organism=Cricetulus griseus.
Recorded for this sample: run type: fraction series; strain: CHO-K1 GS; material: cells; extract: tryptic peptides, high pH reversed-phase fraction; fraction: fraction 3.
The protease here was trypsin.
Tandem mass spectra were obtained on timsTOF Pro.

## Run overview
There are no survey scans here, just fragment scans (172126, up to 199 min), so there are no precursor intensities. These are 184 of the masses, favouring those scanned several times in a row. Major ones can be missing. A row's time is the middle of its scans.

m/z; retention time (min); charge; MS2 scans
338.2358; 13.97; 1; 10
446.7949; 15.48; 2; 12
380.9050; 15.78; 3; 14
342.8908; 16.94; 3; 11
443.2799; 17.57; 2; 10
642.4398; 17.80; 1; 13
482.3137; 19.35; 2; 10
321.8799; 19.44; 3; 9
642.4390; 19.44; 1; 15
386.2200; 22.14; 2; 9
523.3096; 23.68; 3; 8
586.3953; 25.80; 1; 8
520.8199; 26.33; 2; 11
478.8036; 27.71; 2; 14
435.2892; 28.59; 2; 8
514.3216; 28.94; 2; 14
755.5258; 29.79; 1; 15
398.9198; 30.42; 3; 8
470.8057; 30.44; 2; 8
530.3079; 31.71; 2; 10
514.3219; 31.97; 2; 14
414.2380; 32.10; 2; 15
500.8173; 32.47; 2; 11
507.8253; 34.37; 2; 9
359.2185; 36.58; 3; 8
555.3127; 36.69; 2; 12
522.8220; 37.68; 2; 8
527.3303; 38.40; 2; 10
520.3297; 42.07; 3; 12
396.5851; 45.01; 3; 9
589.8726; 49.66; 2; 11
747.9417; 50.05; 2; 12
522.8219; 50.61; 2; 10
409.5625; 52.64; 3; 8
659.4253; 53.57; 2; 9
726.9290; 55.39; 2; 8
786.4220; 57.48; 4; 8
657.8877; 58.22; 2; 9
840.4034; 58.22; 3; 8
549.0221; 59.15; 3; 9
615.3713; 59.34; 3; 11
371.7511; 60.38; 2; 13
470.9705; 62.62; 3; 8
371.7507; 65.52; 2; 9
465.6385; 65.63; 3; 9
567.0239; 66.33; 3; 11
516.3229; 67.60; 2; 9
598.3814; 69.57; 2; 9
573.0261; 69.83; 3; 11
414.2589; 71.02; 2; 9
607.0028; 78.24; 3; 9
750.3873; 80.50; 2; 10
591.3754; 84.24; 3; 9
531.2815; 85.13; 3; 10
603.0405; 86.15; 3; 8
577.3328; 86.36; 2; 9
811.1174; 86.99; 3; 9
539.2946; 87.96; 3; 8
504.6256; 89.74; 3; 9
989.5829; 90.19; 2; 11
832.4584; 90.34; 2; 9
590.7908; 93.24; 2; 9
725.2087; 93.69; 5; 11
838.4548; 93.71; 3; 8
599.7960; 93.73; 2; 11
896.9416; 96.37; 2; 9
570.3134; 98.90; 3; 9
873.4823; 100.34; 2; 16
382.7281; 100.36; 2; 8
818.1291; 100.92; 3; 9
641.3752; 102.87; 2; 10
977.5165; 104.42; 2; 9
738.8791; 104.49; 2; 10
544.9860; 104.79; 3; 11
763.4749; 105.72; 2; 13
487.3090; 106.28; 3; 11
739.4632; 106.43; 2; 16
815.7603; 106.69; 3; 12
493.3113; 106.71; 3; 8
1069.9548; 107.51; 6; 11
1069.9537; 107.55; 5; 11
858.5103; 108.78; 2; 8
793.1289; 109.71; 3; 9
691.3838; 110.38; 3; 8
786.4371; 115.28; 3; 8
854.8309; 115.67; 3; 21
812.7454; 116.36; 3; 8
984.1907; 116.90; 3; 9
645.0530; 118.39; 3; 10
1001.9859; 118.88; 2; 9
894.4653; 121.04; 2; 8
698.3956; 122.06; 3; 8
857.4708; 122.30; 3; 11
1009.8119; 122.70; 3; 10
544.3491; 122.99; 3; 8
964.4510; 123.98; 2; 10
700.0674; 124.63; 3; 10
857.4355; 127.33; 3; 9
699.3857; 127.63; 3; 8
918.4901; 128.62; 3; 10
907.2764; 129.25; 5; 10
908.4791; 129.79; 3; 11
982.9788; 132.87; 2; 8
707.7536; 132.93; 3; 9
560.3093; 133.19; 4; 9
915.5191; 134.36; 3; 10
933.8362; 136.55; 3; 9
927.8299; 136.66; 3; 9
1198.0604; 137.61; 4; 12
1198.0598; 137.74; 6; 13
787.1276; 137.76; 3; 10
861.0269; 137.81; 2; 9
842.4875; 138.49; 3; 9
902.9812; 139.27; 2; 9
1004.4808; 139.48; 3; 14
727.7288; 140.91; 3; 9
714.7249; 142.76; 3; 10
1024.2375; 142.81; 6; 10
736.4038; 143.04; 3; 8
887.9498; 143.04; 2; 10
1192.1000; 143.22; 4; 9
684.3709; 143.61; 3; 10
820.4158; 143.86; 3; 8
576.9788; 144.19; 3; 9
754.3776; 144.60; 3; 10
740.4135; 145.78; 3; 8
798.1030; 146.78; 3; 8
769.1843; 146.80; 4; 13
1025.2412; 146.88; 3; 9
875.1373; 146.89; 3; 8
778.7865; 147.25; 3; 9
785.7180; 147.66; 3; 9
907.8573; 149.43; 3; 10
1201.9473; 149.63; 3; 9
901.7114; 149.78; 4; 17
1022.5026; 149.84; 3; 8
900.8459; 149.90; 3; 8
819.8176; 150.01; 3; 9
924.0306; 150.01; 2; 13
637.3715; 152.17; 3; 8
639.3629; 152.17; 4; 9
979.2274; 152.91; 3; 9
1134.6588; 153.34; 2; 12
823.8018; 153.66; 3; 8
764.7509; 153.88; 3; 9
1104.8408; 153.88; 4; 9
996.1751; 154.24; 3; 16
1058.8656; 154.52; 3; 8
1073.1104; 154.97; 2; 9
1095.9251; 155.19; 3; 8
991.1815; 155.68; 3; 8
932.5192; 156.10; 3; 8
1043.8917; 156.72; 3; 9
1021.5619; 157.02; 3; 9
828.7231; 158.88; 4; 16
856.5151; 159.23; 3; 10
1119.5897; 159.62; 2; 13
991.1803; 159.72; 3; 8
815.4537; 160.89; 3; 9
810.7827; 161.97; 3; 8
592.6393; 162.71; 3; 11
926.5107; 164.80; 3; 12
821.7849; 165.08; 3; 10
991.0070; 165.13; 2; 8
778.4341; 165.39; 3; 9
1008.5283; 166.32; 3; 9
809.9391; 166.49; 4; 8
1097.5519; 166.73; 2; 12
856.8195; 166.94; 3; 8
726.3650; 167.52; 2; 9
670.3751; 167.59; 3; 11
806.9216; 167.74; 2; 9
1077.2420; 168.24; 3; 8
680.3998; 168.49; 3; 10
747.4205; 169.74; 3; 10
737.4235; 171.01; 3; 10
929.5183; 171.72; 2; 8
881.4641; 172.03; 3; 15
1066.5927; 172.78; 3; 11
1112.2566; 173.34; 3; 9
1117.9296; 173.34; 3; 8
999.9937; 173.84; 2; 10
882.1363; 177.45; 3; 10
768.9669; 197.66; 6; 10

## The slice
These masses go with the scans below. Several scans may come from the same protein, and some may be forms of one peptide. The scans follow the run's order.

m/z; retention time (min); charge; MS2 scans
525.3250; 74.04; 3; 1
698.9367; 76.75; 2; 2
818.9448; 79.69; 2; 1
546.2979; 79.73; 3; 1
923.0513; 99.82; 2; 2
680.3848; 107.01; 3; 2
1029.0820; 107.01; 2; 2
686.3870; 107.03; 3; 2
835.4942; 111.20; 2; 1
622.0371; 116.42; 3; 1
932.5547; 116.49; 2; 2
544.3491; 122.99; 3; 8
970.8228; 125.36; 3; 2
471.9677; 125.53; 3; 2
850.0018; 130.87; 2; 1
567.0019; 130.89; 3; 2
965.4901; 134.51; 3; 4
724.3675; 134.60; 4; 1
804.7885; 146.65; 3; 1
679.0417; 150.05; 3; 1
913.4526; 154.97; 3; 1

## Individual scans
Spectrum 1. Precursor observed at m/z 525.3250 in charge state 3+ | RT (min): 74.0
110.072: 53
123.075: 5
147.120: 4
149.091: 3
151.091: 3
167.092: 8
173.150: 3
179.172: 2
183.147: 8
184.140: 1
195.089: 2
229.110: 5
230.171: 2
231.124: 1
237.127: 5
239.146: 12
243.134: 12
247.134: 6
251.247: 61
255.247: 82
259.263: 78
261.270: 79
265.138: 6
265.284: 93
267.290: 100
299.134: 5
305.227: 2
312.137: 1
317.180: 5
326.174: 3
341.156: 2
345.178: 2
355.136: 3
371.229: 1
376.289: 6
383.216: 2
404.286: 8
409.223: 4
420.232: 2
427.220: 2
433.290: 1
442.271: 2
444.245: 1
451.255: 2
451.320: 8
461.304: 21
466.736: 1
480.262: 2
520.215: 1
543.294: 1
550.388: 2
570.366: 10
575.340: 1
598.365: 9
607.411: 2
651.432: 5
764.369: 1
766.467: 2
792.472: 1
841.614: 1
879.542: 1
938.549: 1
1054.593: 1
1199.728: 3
Ions assigned: 110.072 -> immonium H, 376.289 -> a1, 404.286 -> b1, 451.320 -> y1, 461.304 -> b2, 550.388 -> y2, 570.366 -> a3, 598.365 -> b3, 651.432 -> y3, 766.467 -> y4, 879.542 -> y5
Best match: [+304.2071]-VGHPLDTVK[+304.2071] [very likely]

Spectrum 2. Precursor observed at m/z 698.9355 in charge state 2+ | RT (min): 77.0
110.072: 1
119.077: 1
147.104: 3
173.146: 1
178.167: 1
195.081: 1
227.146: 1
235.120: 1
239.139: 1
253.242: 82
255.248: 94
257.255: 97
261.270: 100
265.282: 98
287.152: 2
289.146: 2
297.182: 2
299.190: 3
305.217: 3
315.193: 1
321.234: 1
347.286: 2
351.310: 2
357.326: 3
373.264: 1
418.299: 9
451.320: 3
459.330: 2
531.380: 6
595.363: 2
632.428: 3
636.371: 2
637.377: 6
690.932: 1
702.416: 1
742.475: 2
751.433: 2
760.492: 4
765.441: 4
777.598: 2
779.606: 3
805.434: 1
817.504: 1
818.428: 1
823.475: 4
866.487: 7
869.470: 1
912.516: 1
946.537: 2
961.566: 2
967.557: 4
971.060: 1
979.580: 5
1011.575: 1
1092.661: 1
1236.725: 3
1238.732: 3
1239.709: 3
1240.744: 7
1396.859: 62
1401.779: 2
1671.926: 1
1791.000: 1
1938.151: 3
Ions assigned: 418.299 -> b1, 451.320 -> y1, 531.380 -> b2, 632.428 -> b3, 637.377 -> y3, 742.475 -> b4-H2O, 760.492 -> b4, 765.441 -> y4, 817.504 -> b5, 866.487 -> y5, 946.537 -> b6, 961.566 -> y6-H2O, 979.580 -> y6, 1396.859 -> p
Best match: [+304.2071]-IITQGEK[+304.2071] [very likely]

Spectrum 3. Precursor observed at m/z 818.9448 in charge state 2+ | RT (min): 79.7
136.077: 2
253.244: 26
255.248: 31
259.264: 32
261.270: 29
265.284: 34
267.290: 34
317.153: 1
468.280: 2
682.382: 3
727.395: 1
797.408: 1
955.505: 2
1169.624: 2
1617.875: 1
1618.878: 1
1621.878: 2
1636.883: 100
Ions assigned: 136.077 -> immonium Y, 468.280 -> b1, 682.382 -> y3, 727.395 -> b4, 797.408 -> y4, 955.505 -> b6, 1169.624 -> y8, 1636.883 -> p
Best match: [+304.2071]-YTGTLDC[+57.0215]AK[+304.2071] [very likely]

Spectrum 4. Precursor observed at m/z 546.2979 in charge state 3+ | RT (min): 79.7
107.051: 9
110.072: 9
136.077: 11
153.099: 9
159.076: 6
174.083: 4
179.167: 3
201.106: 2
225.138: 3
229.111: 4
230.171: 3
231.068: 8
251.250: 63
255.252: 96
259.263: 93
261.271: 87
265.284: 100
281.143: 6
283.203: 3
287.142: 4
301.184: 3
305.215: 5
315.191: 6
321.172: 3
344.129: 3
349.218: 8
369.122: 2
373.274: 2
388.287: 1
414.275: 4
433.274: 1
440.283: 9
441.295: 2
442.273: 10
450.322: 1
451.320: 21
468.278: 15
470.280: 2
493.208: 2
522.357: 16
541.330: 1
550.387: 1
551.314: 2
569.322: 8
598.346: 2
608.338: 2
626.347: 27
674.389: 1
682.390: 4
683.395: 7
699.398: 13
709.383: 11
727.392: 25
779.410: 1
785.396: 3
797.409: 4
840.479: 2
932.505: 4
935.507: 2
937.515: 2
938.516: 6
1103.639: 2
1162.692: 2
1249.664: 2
Same neutral mass as scan 3, at another charge and at about the same time. Shared peaks include that scan's b1, b4, y3 and y4.
Ions assigned: 136.077 -> immonium Y, 305.215 -> whole tag, 440.283 -> a1, 451.320 -> y1, 468.278 -> b1, 522.357 -> y2, 541.330 -> a2, 551.314 -> b2-H2O, 569.322 -> b2, 598.346 -> a3, 608.338 -> b3-H2O, 626.347 -> b3, 682.390 -> y3, 699.398 -> a4, 709.383 -> b4-H2O, 727.392 -> b4, 779.410 -> y4-H2O, 797.409 -> y4, 840.479 -> b5
Best match: [+304.2071]-YTGTLDC[+57.0215]AK[+304.2071] [near certain]

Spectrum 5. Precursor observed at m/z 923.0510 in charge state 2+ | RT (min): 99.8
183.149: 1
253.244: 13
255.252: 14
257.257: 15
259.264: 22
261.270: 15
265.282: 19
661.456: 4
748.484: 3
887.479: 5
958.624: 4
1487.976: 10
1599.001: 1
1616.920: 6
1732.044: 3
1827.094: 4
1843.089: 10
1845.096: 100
Ions assigned: 661.456 -> y3, 748.484 -> y4, 887.479 -> b5, 958.624 -> y6, 1487.976 -> y8, 1599.001 -> y9-H2O, 1732.044 -> y10, 1845.096 -> p
Best match: [+42.0106]-ADEPK[+304.2071]PISPLK[+304.2071] [very likely]

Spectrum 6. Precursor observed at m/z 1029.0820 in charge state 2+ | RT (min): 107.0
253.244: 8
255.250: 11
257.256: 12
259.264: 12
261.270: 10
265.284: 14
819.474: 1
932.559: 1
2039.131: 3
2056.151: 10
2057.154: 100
Ions assigned: 819.474 -> b4, 932.559 -> b5, 2057.154 -> p
Best match: [+304.2071]-C[+57.0215]LLQIQASTGETK[+304.2071] [toss-up]

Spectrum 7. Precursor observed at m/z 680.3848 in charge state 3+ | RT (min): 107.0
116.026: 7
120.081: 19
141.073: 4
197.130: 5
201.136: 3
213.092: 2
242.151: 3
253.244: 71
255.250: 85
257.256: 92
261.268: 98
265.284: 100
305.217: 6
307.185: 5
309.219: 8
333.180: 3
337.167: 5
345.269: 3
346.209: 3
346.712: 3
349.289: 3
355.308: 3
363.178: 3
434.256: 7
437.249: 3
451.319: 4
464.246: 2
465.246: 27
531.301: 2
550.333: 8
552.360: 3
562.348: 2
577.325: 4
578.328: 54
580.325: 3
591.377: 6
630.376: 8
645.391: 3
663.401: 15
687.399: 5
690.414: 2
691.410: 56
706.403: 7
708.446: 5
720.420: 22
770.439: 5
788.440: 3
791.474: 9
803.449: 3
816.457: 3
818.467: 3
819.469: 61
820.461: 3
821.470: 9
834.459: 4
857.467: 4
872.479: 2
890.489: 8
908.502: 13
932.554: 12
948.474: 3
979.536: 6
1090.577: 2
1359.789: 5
Ions assigned: 437.249 -> a1, 451.319 -> y1, 465.246 -> b1, 550.333 -> a2, 552.360 -> y2, 578.328 -> b2, 645.391 -> y3-H2O, 663.401 -> y3, 691.410 -> b3, 720.420 -> y4, 791.474 -> a4, 803.449 -> y5-H2O, 819.469 -> b4, 821.470 -> y5, 890.489 -> y6-H2O, 908.502 -> y6, 932.554 -> b5, 979.536 -> y7, 1090.577 -> y8-NH3
Best match: [+304.2071]-C[+57.0215]LLQIQASTGE[-18.0106]TK[+304.2071] [toss-up]; [+304.2071]-C[+57.0215]LLQIQASTGET[-18.0106]K[+304.2071] [long shot]
Positional isomers that this scan does not fully resolve.

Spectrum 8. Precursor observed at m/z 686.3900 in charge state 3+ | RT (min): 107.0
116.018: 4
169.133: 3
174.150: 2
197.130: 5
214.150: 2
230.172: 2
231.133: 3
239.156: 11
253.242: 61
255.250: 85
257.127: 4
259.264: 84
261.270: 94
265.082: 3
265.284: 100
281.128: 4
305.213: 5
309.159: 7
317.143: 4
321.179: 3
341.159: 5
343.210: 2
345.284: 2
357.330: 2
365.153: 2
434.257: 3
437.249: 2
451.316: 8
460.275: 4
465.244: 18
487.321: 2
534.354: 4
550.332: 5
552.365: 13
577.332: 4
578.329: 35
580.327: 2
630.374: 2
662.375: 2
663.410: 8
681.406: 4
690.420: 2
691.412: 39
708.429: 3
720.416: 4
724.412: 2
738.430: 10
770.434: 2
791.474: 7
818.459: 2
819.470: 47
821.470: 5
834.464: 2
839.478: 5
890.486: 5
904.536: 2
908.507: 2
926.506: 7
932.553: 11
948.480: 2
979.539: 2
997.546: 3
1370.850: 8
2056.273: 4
Ions assigned: 305.213 -> whole tag, 317.143 -> int(ASTG), 437.249 -> a1, 451.316 -> y1, 465.244 -> b1, 534.354 -> y2-H2O, 550.332 -> a2, 552.365 -> y2, 578.329 -> b2, 663.410 -> a3, 681.406 -> y3, 691.412 -> b3, 720.416 -> y4-H2O, 738.430 -> y4, 791.474 -> a4, 819.470 -> b4, 821.470 -> y5-H2O, 839.478 -> y5, 908.507 -> y6-H2O, 926.506 -> y6, 932.553 -> b5, 979.539 -> y7-H2O, 997.546 -> y7
Best match: [+304.2071]-C[+57.0215]LLQIQASTGETK[+304.2071] [near certain]

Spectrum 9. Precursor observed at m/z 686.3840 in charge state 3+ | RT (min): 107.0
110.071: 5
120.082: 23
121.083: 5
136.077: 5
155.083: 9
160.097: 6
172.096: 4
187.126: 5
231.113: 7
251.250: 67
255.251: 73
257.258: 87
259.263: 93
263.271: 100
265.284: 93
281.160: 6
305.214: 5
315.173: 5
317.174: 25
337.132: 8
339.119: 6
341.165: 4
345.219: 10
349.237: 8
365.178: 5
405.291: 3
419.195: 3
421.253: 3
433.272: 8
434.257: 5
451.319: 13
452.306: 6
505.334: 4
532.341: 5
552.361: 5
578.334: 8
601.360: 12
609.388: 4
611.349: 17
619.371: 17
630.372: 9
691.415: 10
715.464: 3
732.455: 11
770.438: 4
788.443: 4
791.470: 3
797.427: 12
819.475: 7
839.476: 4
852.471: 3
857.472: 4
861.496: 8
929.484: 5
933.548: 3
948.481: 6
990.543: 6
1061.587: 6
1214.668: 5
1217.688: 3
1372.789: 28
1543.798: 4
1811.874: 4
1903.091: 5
Same precursor as scan 8 and at about the same time. Recurring here: that scan's b2, b3, b4, y1, y2 and y5.
Ions assigned: 305.214 -> whole tag, 451.319 -> y1, 552.361 -> y2, 578.334 -> b2, 691.415 -> b3, 788.443 -> y12-NH3++, 819.475 -> b4, 839.476 -> y5
Best match: [+304.2071]-C[+57.0215]LLQIQASTGETK[+304.2071] [very likely]

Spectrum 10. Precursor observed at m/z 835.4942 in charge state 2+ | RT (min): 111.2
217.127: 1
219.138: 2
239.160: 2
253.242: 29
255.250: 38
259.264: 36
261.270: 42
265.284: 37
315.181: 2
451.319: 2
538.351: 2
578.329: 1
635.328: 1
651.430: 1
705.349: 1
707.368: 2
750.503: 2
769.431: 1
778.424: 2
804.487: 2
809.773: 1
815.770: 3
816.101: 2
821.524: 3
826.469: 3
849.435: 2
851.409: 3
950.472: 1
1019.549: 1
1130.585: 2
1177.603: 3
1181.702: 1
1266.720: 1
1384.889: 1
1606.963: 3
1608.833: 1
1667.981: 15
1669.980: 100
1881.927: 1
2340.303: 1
Ions assigned: 451.319 -> y1, 538.351 -> y2, 578.329 -> b2, 651.430 -> y3, 707.368 -> b3, 750.503 -> y4, 849.435 -> b5, 1019.549 -> b7, 1669.980 -> p
Best match: [+304.2071]-C[+57.0215]LEAAAVLSK[+304.2071] [very likely]

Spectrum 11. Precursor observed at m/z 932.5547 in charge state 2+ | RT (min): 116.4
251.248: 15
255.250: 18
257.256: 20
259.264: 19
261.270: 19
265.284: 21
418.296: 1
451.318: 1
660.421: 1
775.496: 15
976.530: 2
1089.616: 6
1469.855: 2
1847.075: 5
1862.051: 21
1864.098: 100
Ions assigned: 418.296 -> b1, 451.318 -> y1, 660.421 -> b3, 775.496 -> y4, 976.530 -> b6, 1089.616 -> b7, 1864.098 -> p
Best match: [+304.2071]-ILEDNSIPQVK[+304.2071] [very likely]

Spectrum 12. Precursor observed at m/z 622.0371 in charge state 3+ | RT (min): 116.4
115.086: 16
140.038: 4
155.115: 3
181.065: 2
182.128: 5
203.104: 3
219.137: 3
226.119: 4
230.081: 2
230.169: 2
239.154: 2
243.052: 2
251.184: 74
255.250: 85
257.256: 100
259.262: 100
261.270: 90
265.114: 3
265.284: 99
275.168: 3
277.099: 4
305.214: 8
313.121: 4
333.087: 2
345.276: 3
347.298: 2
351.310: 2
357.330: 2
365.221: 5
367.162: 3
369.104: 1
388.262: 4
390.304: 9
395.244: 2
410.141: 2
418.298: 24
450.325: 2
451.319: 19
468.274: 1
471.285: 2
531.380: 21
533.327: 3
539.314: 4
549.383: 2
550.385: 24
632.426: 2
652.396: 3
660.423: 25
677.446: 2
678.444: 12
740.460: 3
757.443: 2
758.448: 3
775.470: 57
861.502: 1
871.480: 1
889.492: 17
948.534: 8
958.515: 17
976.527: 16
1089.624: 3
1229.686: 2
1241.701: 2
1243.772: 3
The same neutral mass as scan 11, in a different charge state and at about the same time. Recurring here: that scan's b1, b3, b6 and y1.
Ions assigned: 305.214 -> whole tag, 390.304 -> a1, 418.298 -> b1, 451.319 -> y1, 531.380 -> b2, 550.385 -> y2, 632.426 -> a3, 660.423 -> b3, 678.444 -> y3, 757.443 -> b4-H2O, 861.502 -> a5, 871.480 -> b5-H2O, 889.492 -> b5, 948.534 -> a6, 958.515 -> b6-H2O, 976.527 -> b6
Best match: [+304.2071]-ILEDNSIPQVK[+304.2071] [near certain]

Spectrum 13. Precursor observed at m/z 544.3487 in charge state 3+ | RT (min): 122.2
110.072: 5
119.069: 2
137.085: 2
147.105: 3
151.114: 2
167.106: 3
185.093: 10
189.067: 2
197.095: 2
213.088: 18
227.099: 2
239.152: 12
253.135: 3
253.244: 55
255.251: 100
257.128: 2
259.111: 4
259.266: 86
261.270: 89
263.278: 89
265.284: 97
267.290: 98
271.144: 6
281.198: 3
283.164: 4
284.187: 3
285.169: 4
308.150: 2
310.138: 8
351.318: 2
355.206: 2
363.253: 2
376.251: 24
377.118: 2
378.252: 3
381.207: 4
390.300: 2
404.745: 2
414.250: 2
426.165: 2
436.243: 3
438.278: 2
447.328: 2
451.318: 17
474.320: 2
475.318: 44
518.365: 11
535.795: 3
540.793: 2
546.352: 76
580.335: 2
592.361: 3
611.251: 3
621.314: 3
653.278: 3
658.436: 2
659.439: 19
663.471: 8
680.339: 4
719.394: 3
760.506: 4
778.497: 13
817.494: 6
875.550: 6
Ions assigned: 310.138 -> int(PPD), 376.251 -> b1, 438.278 -> y5++, 447.328 -> a2, 451.318 -> y1, 475.318 -> b2, 518.365 -> a3, 546.352 -> b3, 659.439 -> b4, 663.471 -> y3, 778.497 -> y4, 875.550 -> y5
Best match: [+304.2071]-AVAIPPDVLK[+304.2071] [near certain]

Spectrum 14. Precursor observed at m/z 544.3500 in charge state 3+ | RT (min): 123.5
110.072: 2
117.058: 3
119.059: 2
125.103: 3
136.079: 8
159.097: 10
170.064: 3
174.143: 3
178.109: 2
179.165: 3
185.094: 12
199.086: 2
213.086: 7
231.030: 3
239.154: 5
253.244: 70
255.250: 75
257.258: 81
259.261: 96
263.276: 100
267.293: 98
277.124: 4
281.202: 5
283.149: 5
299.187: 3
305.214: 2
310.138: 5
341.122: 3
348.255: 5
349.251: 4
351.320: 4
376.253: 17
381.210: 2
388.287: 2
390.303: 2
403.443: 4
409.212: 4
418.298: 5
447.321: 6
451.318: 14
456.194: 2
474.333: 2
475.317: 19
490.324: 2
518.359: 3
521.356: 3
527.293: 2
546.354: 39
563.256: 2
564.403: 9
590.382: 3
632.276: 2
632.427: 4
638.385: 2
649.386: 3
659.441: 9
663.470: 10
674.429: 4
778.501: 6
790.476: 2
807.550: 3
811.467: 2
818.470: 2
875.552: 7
The same precursor as scan 13. Shared peaks include that scan's b1, b2, b3, b4, y1, y3, y4 and y5.
Ions assigned: 305.214 -> whole tag, 348.255 -> a1, 376.253 -> b1, 447.321 -> a2, 451.318 -> y1, 475.317 -> b2, 518.359 -> a3, 546.354 -> b3, 564.403 -> y2, 659.441 -> b4, 663.470 -> y3, 778.501 -> y4, 875.552 -> y5
Best match: [+304.2071]-AVAIPPDVLK[+304.2071] [near certain]

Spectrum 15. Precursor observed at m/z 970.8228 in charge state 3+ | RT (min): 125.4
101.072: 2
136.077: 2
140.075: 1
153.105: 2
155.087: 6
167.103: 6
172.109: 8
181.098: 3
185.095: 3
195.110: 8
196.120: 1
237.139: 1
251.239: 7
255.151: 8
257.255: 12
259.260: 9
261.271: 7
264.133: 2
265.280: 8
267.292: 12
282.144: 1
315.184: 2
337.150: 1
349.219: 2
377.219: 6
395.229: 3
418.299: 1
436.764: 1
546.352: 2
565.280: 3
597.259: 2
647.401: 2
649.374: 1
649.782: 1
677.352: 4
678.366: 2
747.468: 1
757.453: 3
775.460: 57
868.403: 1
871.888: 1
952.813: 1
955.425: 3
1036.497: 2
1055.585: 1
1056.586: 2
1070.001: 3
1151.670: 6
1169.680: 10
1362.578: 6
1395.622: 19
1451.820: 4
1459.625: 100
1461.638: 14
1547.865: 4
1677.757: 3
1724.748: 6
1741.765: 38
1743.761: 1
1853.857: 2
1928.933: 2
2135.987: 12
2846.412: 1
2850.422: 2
Ions assigned: 101.072 -> immonium Q, 136.077 -> immonium Y, 195.110 -> int(PP), 264.133 -> int(PPS-H2O), 282.144 -> int(PPS), 395.229 -> int(PPSL), 418.299 -> b1, 546.352 -> b2, 647.401 -> b3, 747.468 -> a4, 757.453 -> b4-H2O, 775.460 -> b4, 868.403 -> y7, 955.425 -> y8, 1056.586 -> b7, 1151.670 -> b8-H2O, 1169.680 -> b8, 1362.578 -> y11, 1395.622 -> y12-CH4SO, 1451.820 -> b11, 1459.625 -> y12, 1677.757 -> y15-CH4SO, 1724.748 -> y15-NH3, 1741.765 -> y15, 2135.987 -> y19
Best match: [+304.2071]-LQTQPPSLPGQPPM[+15.9949]YSGTIDC[+57.0215]FR [very likely]

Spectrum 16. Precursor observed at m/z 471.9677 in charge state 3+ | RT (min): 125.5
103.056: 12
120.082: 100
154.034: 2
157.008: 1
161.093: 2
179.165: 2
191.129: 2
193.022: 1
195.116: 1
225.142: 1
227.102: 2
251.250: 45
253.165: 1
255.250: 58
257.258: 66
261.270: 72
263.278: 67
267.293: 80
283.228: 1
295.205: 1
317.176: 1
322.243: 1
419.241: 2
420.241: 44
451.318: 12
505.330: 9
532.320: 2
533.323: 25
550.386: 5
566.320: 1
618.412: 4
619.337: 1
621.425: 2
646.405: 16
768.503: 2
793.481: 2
Ions assigned: 120.082 -> immonium F, 420.241 -> b1, 451.318 -> y1, 505.330 -> a2, 533.323 -> b2, 550.386 -> y2, 618.412 -> a3, 621.425 -> y3, 646.405 -> b3, 793.481 -> b4
Best match: [+304.2071]-DIIFAVK[+304.2071] [near certain]

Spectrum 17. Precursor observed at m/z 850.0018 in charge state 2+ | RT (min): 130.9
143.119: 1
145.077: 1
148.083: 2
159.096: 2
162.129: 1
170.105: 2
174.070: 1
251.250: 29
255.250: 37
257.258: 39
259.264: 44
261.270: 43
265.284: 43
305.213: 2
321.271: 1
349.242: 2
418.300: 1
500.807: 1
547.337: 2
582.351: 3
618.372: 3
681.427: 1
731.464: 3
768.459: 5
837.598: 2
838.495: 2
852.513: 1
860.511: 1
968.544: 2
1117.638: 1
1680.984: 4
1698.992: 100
Ions assigned: 305.213 -> whole tag, 418.300 -> b1, 547.337 -> b2, 582.351 -> y2, 618.372 -> b3, 681.427 -> y3, 731.464 -> b4, 768.459 -> y4, 860.511 -> b5, 968.544 -> y6, 1117.638 -> b8, 1698.992 -> p
Best match: [+304.2071]-IEAIEASVMK[+304.2071] [very likely]

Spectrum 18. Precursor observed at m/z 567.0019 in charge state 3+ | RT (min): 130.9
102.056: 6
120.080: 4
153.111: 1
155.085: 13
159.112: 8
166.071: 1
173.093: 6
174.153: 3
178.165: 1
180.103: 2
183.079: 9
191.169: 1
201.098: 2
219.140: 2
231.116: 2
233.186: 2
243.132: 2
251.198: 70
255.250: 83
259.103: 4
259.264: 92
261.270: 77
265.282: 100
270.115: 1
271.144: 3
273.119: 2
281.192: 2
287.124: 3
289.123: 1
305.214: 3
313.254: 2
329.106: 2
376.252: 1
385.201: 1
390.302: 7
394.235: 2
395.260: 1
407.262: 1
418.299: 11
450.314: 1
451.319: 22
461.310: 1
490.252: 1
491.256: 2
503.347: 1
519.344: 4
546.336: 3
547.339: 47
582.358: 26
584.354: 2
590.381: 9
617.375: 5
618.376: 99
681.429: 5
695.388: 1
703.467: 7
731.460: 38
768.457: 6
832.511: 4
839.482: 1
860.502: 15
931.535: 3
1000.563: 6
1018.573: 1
Same neutral mass as scan 17, at another charge and at about the same time. Shared peaks include scan 17's b1, b2, b3, b4, b5, y2, y3 and y4.
Ions assigned: 102.056 -> immonium E, 305.214 -> whole tag, 390.302 -> a1, 418.299 -> b1, 451.319 -> y1, 519.344 -> a2, 547.339 -> b2, 582.358 -> y2, 590.381 -> a3, 618.376 -> b3, 681.429 -> y3, 703.467 -> a4, 731.460 -> b4, 768.457 -> y4, 832.511 -> a5, 860.502 -> b5, 931.535 -> b6, 1000.563 -> b7-H2O, 1018.573 -> b7
Best match: [+304.2071]-IEAIEASVMK[+304.2071] [near certain]

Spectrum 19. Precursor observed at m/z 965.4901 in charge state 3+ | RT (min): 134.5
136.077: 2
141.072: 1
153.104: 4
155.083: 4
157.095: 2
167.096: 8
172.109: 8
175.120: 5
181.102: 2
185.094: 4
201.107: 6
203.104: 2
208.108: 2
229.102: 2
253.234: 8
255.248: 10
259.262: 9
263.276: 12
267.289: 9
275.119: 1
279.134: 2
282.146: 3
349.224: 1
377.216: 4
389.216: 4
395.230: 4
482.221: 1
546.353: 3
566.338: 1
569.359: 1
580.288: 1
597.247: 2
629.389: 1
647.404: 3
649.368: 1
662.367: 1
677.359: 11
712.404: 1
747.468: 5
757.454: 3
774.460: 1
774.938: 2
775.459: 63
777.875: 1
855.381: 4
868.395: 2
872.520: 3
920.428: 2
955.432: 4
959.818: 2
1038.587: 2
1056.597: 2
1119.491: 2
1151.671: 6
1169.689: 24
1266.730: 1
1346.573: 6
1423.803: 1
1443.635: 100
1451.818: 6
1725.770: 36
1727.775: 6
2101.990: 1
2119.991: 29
Compared with scan 15, the neutral mass is about 16.00 Da lighter. The peaks in common include scan 15's b2, b3, b4, b7, b8, b11, y7 and y8. Moved by the same mass: scan 15's y11 to 1346.573, y12 to 1443.635, y15 to 1725.770, y19 to 2119.991.
Ions assigned: 136.077 -> immonium Y, 155.083 -> int(PG), 175.120 -> y1, 201.107 -> int(PM-CO), 229.102 -> int(PM), 282.146 -> int(PPS), 395.230 -> int(PPSL), 482.221 -> y3, 546.353 -> b2, 597.247 -> y4, 629.389 -> b3-H2O, 647.404 -> b3, 747.468 -> a4, 757.454 -> b4-H2O, 775.459 -> b4, 868.395 -> y7, 872.520 -> b5, 955.432 -> y8, 959.818 -> p-NH3+++, 1038.587 -> b7-H2O, 1056.597 -> b7, 1151.671 -> b8-H2O, 1169.689 -> b8, 1266.730 -> b9, 1346.573 -> y11, 1443.635 -> y12, 1451.818 -> b11, 1725.770 -> y15, 2101.990 -> y19-H2O, 2119.991 -> y19
Best match: [+304.2071]-LQTQPPSLPGQPPMYSGTIDC[+57.0215]FR [near certain]

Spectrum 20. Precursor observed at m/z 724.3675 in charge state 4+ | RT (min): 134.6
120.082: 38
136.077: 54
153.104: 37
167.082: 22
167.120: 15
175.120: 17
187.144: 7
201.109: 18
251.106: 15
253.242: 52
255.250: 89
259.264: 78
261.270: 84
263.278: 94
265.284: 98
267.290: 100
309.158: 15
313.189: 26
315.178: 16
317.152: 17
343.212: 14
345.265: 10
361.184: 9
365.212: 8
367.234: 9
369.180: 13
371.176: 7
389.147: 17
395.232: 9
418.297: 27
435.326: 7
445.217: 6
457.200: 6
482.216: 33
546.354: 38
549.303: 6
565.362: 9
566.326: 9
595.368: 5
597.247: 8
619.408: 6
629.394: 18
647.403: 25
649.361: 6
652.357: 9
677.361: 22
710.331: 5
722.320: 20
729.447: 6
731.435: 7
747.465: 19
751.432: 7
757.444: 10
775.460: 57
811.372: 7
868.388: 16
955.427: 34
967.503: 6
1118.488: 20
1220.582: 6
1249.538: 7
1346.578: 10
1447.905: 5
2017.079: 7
The same neutral mass as scan 19, at another charge and at about the same time. Recurring here: scan 19's b3, b4, y1, y3, y4, y7, y8 and y11.
Ions assigned: 120.082 -> immonium F, 136.077 -> immonium Y, 175.120 -> y1, 389.147 -> int(IDC[+57.0215]), 418.297 -> b1, 482.216 -> y3, 546.354 -> b2, 549.303 -> int(PPSLPG), 597.247 -> y4, 619.408 -> a3, 629.394 -> b3-H2O, 647.403 -> b3, 710.331 -> y5, 722.320 -> y12++, 747.465 -> a4, 757.444 -> b4-H2O, 775.460 -> b4, 811.372 -> y6, 868.388 -> y7, 955.427 -> y8, 1118.488 -> y9, 1249.538 -> y10, 1346.578 -> y11
Best match: [+304.2071]-LQTQPPSLPGQPPMYSGTIDC[+57.0215]FR [near certain]

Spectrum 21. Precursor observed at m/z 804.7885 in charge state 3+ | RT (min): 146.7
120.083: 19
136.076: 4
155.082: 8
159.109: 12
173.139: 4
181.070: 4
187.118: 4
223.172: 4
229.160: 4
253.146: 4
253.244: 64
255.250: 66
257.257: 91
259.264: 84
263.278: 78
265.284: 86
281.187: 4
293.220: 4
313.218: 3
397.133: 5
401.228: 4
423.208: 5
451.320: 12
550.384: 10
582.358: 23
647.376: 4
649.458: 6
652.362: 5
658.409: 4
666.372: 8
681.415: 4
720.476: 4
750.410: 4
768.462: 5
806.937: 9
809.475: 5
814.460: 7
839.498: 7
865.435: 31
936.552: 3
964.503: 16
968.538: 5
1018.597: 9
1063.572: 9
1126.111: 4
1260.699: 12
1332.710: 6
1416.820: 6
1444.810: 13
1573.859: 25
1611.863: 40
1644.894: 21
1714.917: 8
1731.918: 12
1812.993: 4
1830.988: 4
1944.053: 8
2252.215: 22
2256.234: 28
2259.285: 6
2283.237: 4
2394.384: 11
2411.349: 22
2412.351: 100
Compared with scan 17, the neutral mass is about 713.35 Da heavier. The peaks in common include scan 17's y2, y4 and y6. Shifted by that mass: scan 17's b2 to 1260.699 (b8 here), b4 to 1444.810 (b10 here), b5 to 1573.859 (b11 here), b8 to 1830.988 (b14 here).
Ions assigned: 451.320 -> y1, 582.358 -> y2, 658.409 -> b3-NH3, 666.372 -> b9++, 768.462 -> y4, 839.498 -> y5, 968.538 -> y6, 1260.699 -> b8, 1416.820 -> a10, 1444.810 -> b10, 1573.859 -> b11, 1644.894 -> b12, 1714.917 -> b13-NH3, 1731.918 -> b13, 1812.993 -> b14-H2O, 1830.988 -> b14, 1944.053 -> b15-H2O, 2412.351 -> p
Best match: [+304.2071]-TIRPMDIEAIEASVMK[+304.2071] [near certain]

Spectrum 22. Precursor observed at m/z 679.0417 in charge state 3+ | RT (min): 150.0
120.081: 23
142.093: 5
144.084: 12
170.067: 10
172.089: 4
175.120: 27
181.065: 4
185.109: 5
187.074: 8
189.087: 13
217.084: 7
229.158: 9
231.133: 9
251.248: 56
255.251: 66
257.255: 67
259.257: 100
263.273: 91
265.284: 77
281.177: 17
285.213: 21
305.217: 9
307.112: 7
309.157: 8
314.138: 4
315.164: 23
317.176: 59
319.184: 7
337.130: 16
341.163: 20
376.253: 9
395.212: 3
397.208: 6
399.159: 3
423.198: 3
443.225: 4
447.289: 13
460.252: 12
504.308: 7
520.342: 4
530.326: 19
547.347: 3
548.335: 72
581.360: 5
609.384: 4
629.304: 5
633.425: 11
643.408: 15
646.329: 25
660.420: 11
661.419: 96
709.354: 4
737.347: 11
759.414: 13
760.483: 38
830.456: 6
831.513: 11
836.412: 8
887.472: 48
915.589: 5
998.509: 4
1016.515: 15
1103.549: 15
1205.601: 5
Ions assigned: 175.120 -> y1, 376.253 -> b1, 443.225 -> y4-NH3, 447.289 -> b2, 460.252 -> y4, 520.342 -> a3, 530.326 -> b3-H2O, 548.335 -> b3, 629.304 -> y5-NH3, 633.425 -> a4, 643.408 -> b4-H2O, 646.329 -> y5, 661.419 -> b4, 759.414 -> y6, 760.483 -> b5, 830.456 -> y7, 887.472 -> y8, 998.509 -> y9-H2O, 1016.515 -> y9, 1103.549 -> y10
Best match: [+304.2071]-AATIVATSEGALWGLDR [near certain]

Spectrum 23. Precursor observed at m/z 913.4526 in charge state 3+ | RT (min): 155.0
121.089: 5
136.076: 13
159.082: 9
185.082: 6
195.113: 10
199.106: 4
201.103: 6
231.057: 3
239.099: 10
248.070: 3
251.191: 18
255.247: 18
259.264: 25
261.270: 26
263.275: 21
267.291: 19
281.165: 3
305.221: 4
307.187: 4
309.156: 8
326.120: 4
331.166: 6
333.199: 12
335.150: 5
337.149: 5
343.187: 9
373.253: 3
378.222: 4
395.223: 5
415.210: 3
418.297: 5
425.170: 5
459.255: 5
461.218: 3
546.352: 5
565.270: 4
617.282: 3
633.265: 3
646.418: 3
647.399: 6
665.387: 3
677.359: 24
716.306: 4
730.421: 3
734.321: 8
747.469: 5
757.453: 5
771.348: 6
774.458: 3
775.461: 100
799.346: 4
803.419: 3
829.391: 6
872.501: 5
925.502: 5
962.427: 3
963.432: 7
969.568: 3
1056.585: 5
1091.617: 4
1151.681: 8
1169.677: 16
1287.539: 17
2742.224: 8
Against scan 20, this peptide measures about 156.10 Da lighter. Recurring here: scan 20's b1, b2, b3 and b4. Shifted by that mass: scan 20's y3 to 326.120 (y2 here).
Ions assigned: 136.076 -> immonium Y, 326.120 -> y2, 418.297 -> b1, 546.352 -> b2, 633.265 -> int(PPMYSG), 647.399 -> b3, 747.469 -> a4, 757.453 -> b4-H2O, 775.461 -> b4, 872.501 -> b5, 969.568 -> b6, 1056.585 -> b7, 1151.681 -> b8-H2O, 1169.677 -> b8, 1287.539 -> y11
Best match: [+304.2071]-LQTQPPSLPGQPPMYSGTIDC[+57.0215]F [very likely]

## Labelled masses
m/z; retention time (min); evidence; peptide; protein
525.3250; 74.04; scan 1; [+304.2071]-VGHPLDTVK[+304.2071]; cAMP-dependent protein kinase type II-alpha regulatory subunit (A0A061I570)
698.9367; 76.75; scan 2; [+304.2071]-IITQGEK[+304.2071]; cAMP-dependent protein kinase type II-alpha regulatory subunit (A0A061I570)
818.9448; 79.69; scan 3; [+304.2071]-YTGTLDC[+57.0215]AK[+304.2071]; cAMP-dependent protein kinase type II-alpha regulatory subunit (A0A061I570)
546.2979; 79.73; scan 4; [+304.2071]-YTGTLDC[+57.0215]AK[+304.2071]; cAMP-dependent protein kinase type II-alpha regulatory subunit (A0A061I570)
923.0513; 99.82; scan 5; [+42.0106]-ADEPK[+304.2071]PISPLK[+304.2071]; cAMP-dependent protein kinase type II-alpha regulatory subunit (A0A061I570)
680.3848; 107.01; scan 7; [+304.2071]-C[+57.0215]LLQIQASTGE[-18.0106]TK[+304.2071] (site uncertain); a variant or close relative of cAMP-dependent protein kinase type II-alpha regulatory subunit (A0A061I570)
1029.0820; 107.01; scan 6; [+304.2071]-C[+57.0215]LLQIQASTGETK[+304.2071] (uncertain); a variant or close relative of cAMP-dependent protein kinase type II-alpha regulatory subunit (A0A061I570), if the peptide is right
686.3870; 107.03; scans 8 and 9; [+304.2071]-C[+57.0215]LLQIQASTGETK[+304.2071]; a variant or close relative of cAMP-dependent protein kinase type II-alpha regulatory subunit (A0A061I570)
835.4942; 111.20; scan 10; [+304.2071]-C[+57.0215]LEAAAVLSK[+304.2071]; Pdhb
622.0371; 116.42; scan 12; [+304.2071]-ILEDNSIPQVK[+304.2071]; Pdhb
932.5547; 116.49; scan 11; [+304.2071]-ILEDNSIPQVK[+304.2071]; Pdhb
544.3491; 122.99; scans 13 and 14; [+304.2071]-AVAIPPDVLK[+304.2071]; cAMP-dependent protein kinase type II-alpha regulatory subunit (A0A061I570)
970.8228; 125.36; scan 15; [+304.2071]-LQTQPPSLPGQPPM[+15.9949]YSGTIDC[+57.0215]FR; cAMP-dependent protein kinase type II-alpha regulatory subunit (A0A061I570)
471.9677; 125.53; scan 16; [+304.2071]-DIIFAVK[+304.2071]; Pdhb
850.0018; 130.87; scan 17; [+304.2071]-IEAIEASVMK[+304.2071]; Pdhb
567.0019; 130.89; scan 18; [+304.2071]-IEAIEASVMK[+304.2071]; Pdhb
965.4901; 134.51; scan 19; [+304.2071]-LQTQPPSLPGQPPMYSGTIDC[+57.0215]FR; cAMP-dependent protein kinase type II-alpha regulatory subunit (A0A061I570)
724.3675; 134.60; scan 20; [+304.2071]-LQTQPPSLPGQPPMYSGTIDC[+57.0215]FR; cAMP-dependent protein kinase type II-alpha regulatory subunit (A0A061I570)
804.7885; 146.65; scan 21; [+304.2071]-TIRPMDIEAIEASVMK[+304.2071]; Pdhb
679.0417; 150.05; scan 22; [+304.2071]-AATIVATSEGALWGLDR; cAMP-dependent protein kinase type II-alpha regulatory subunit (A0A061I570)
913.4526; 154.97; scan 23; [+304.2071]-LQTQPPSLPGQPPMYSGTIDC[+57.0215]F; cAMP-dependent protein kinase type II-alpha regulatory subunit (A0A061I570)

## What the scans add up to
- Scans 1, 2, 3, 4, 5, 7, 8, 9, 13, 14, 15, 19, 20, 22 and 23: 9 peptides of cAMP-dependent protein kinase type II-alpha regulatory subunit (H671_4g13289, A0A061I570) or of its close relatives. Scan 6 may belong here too.
- Scans 10, 11, 12, 16, 17, 18 and 21: 5 peptides of Pyruvate dehydrogenase E1 component subunit beta (Pdhb, A0A8C2M8Y5). These scans cover residues 249-258, 270-285 and 337-354 of its 359 residues.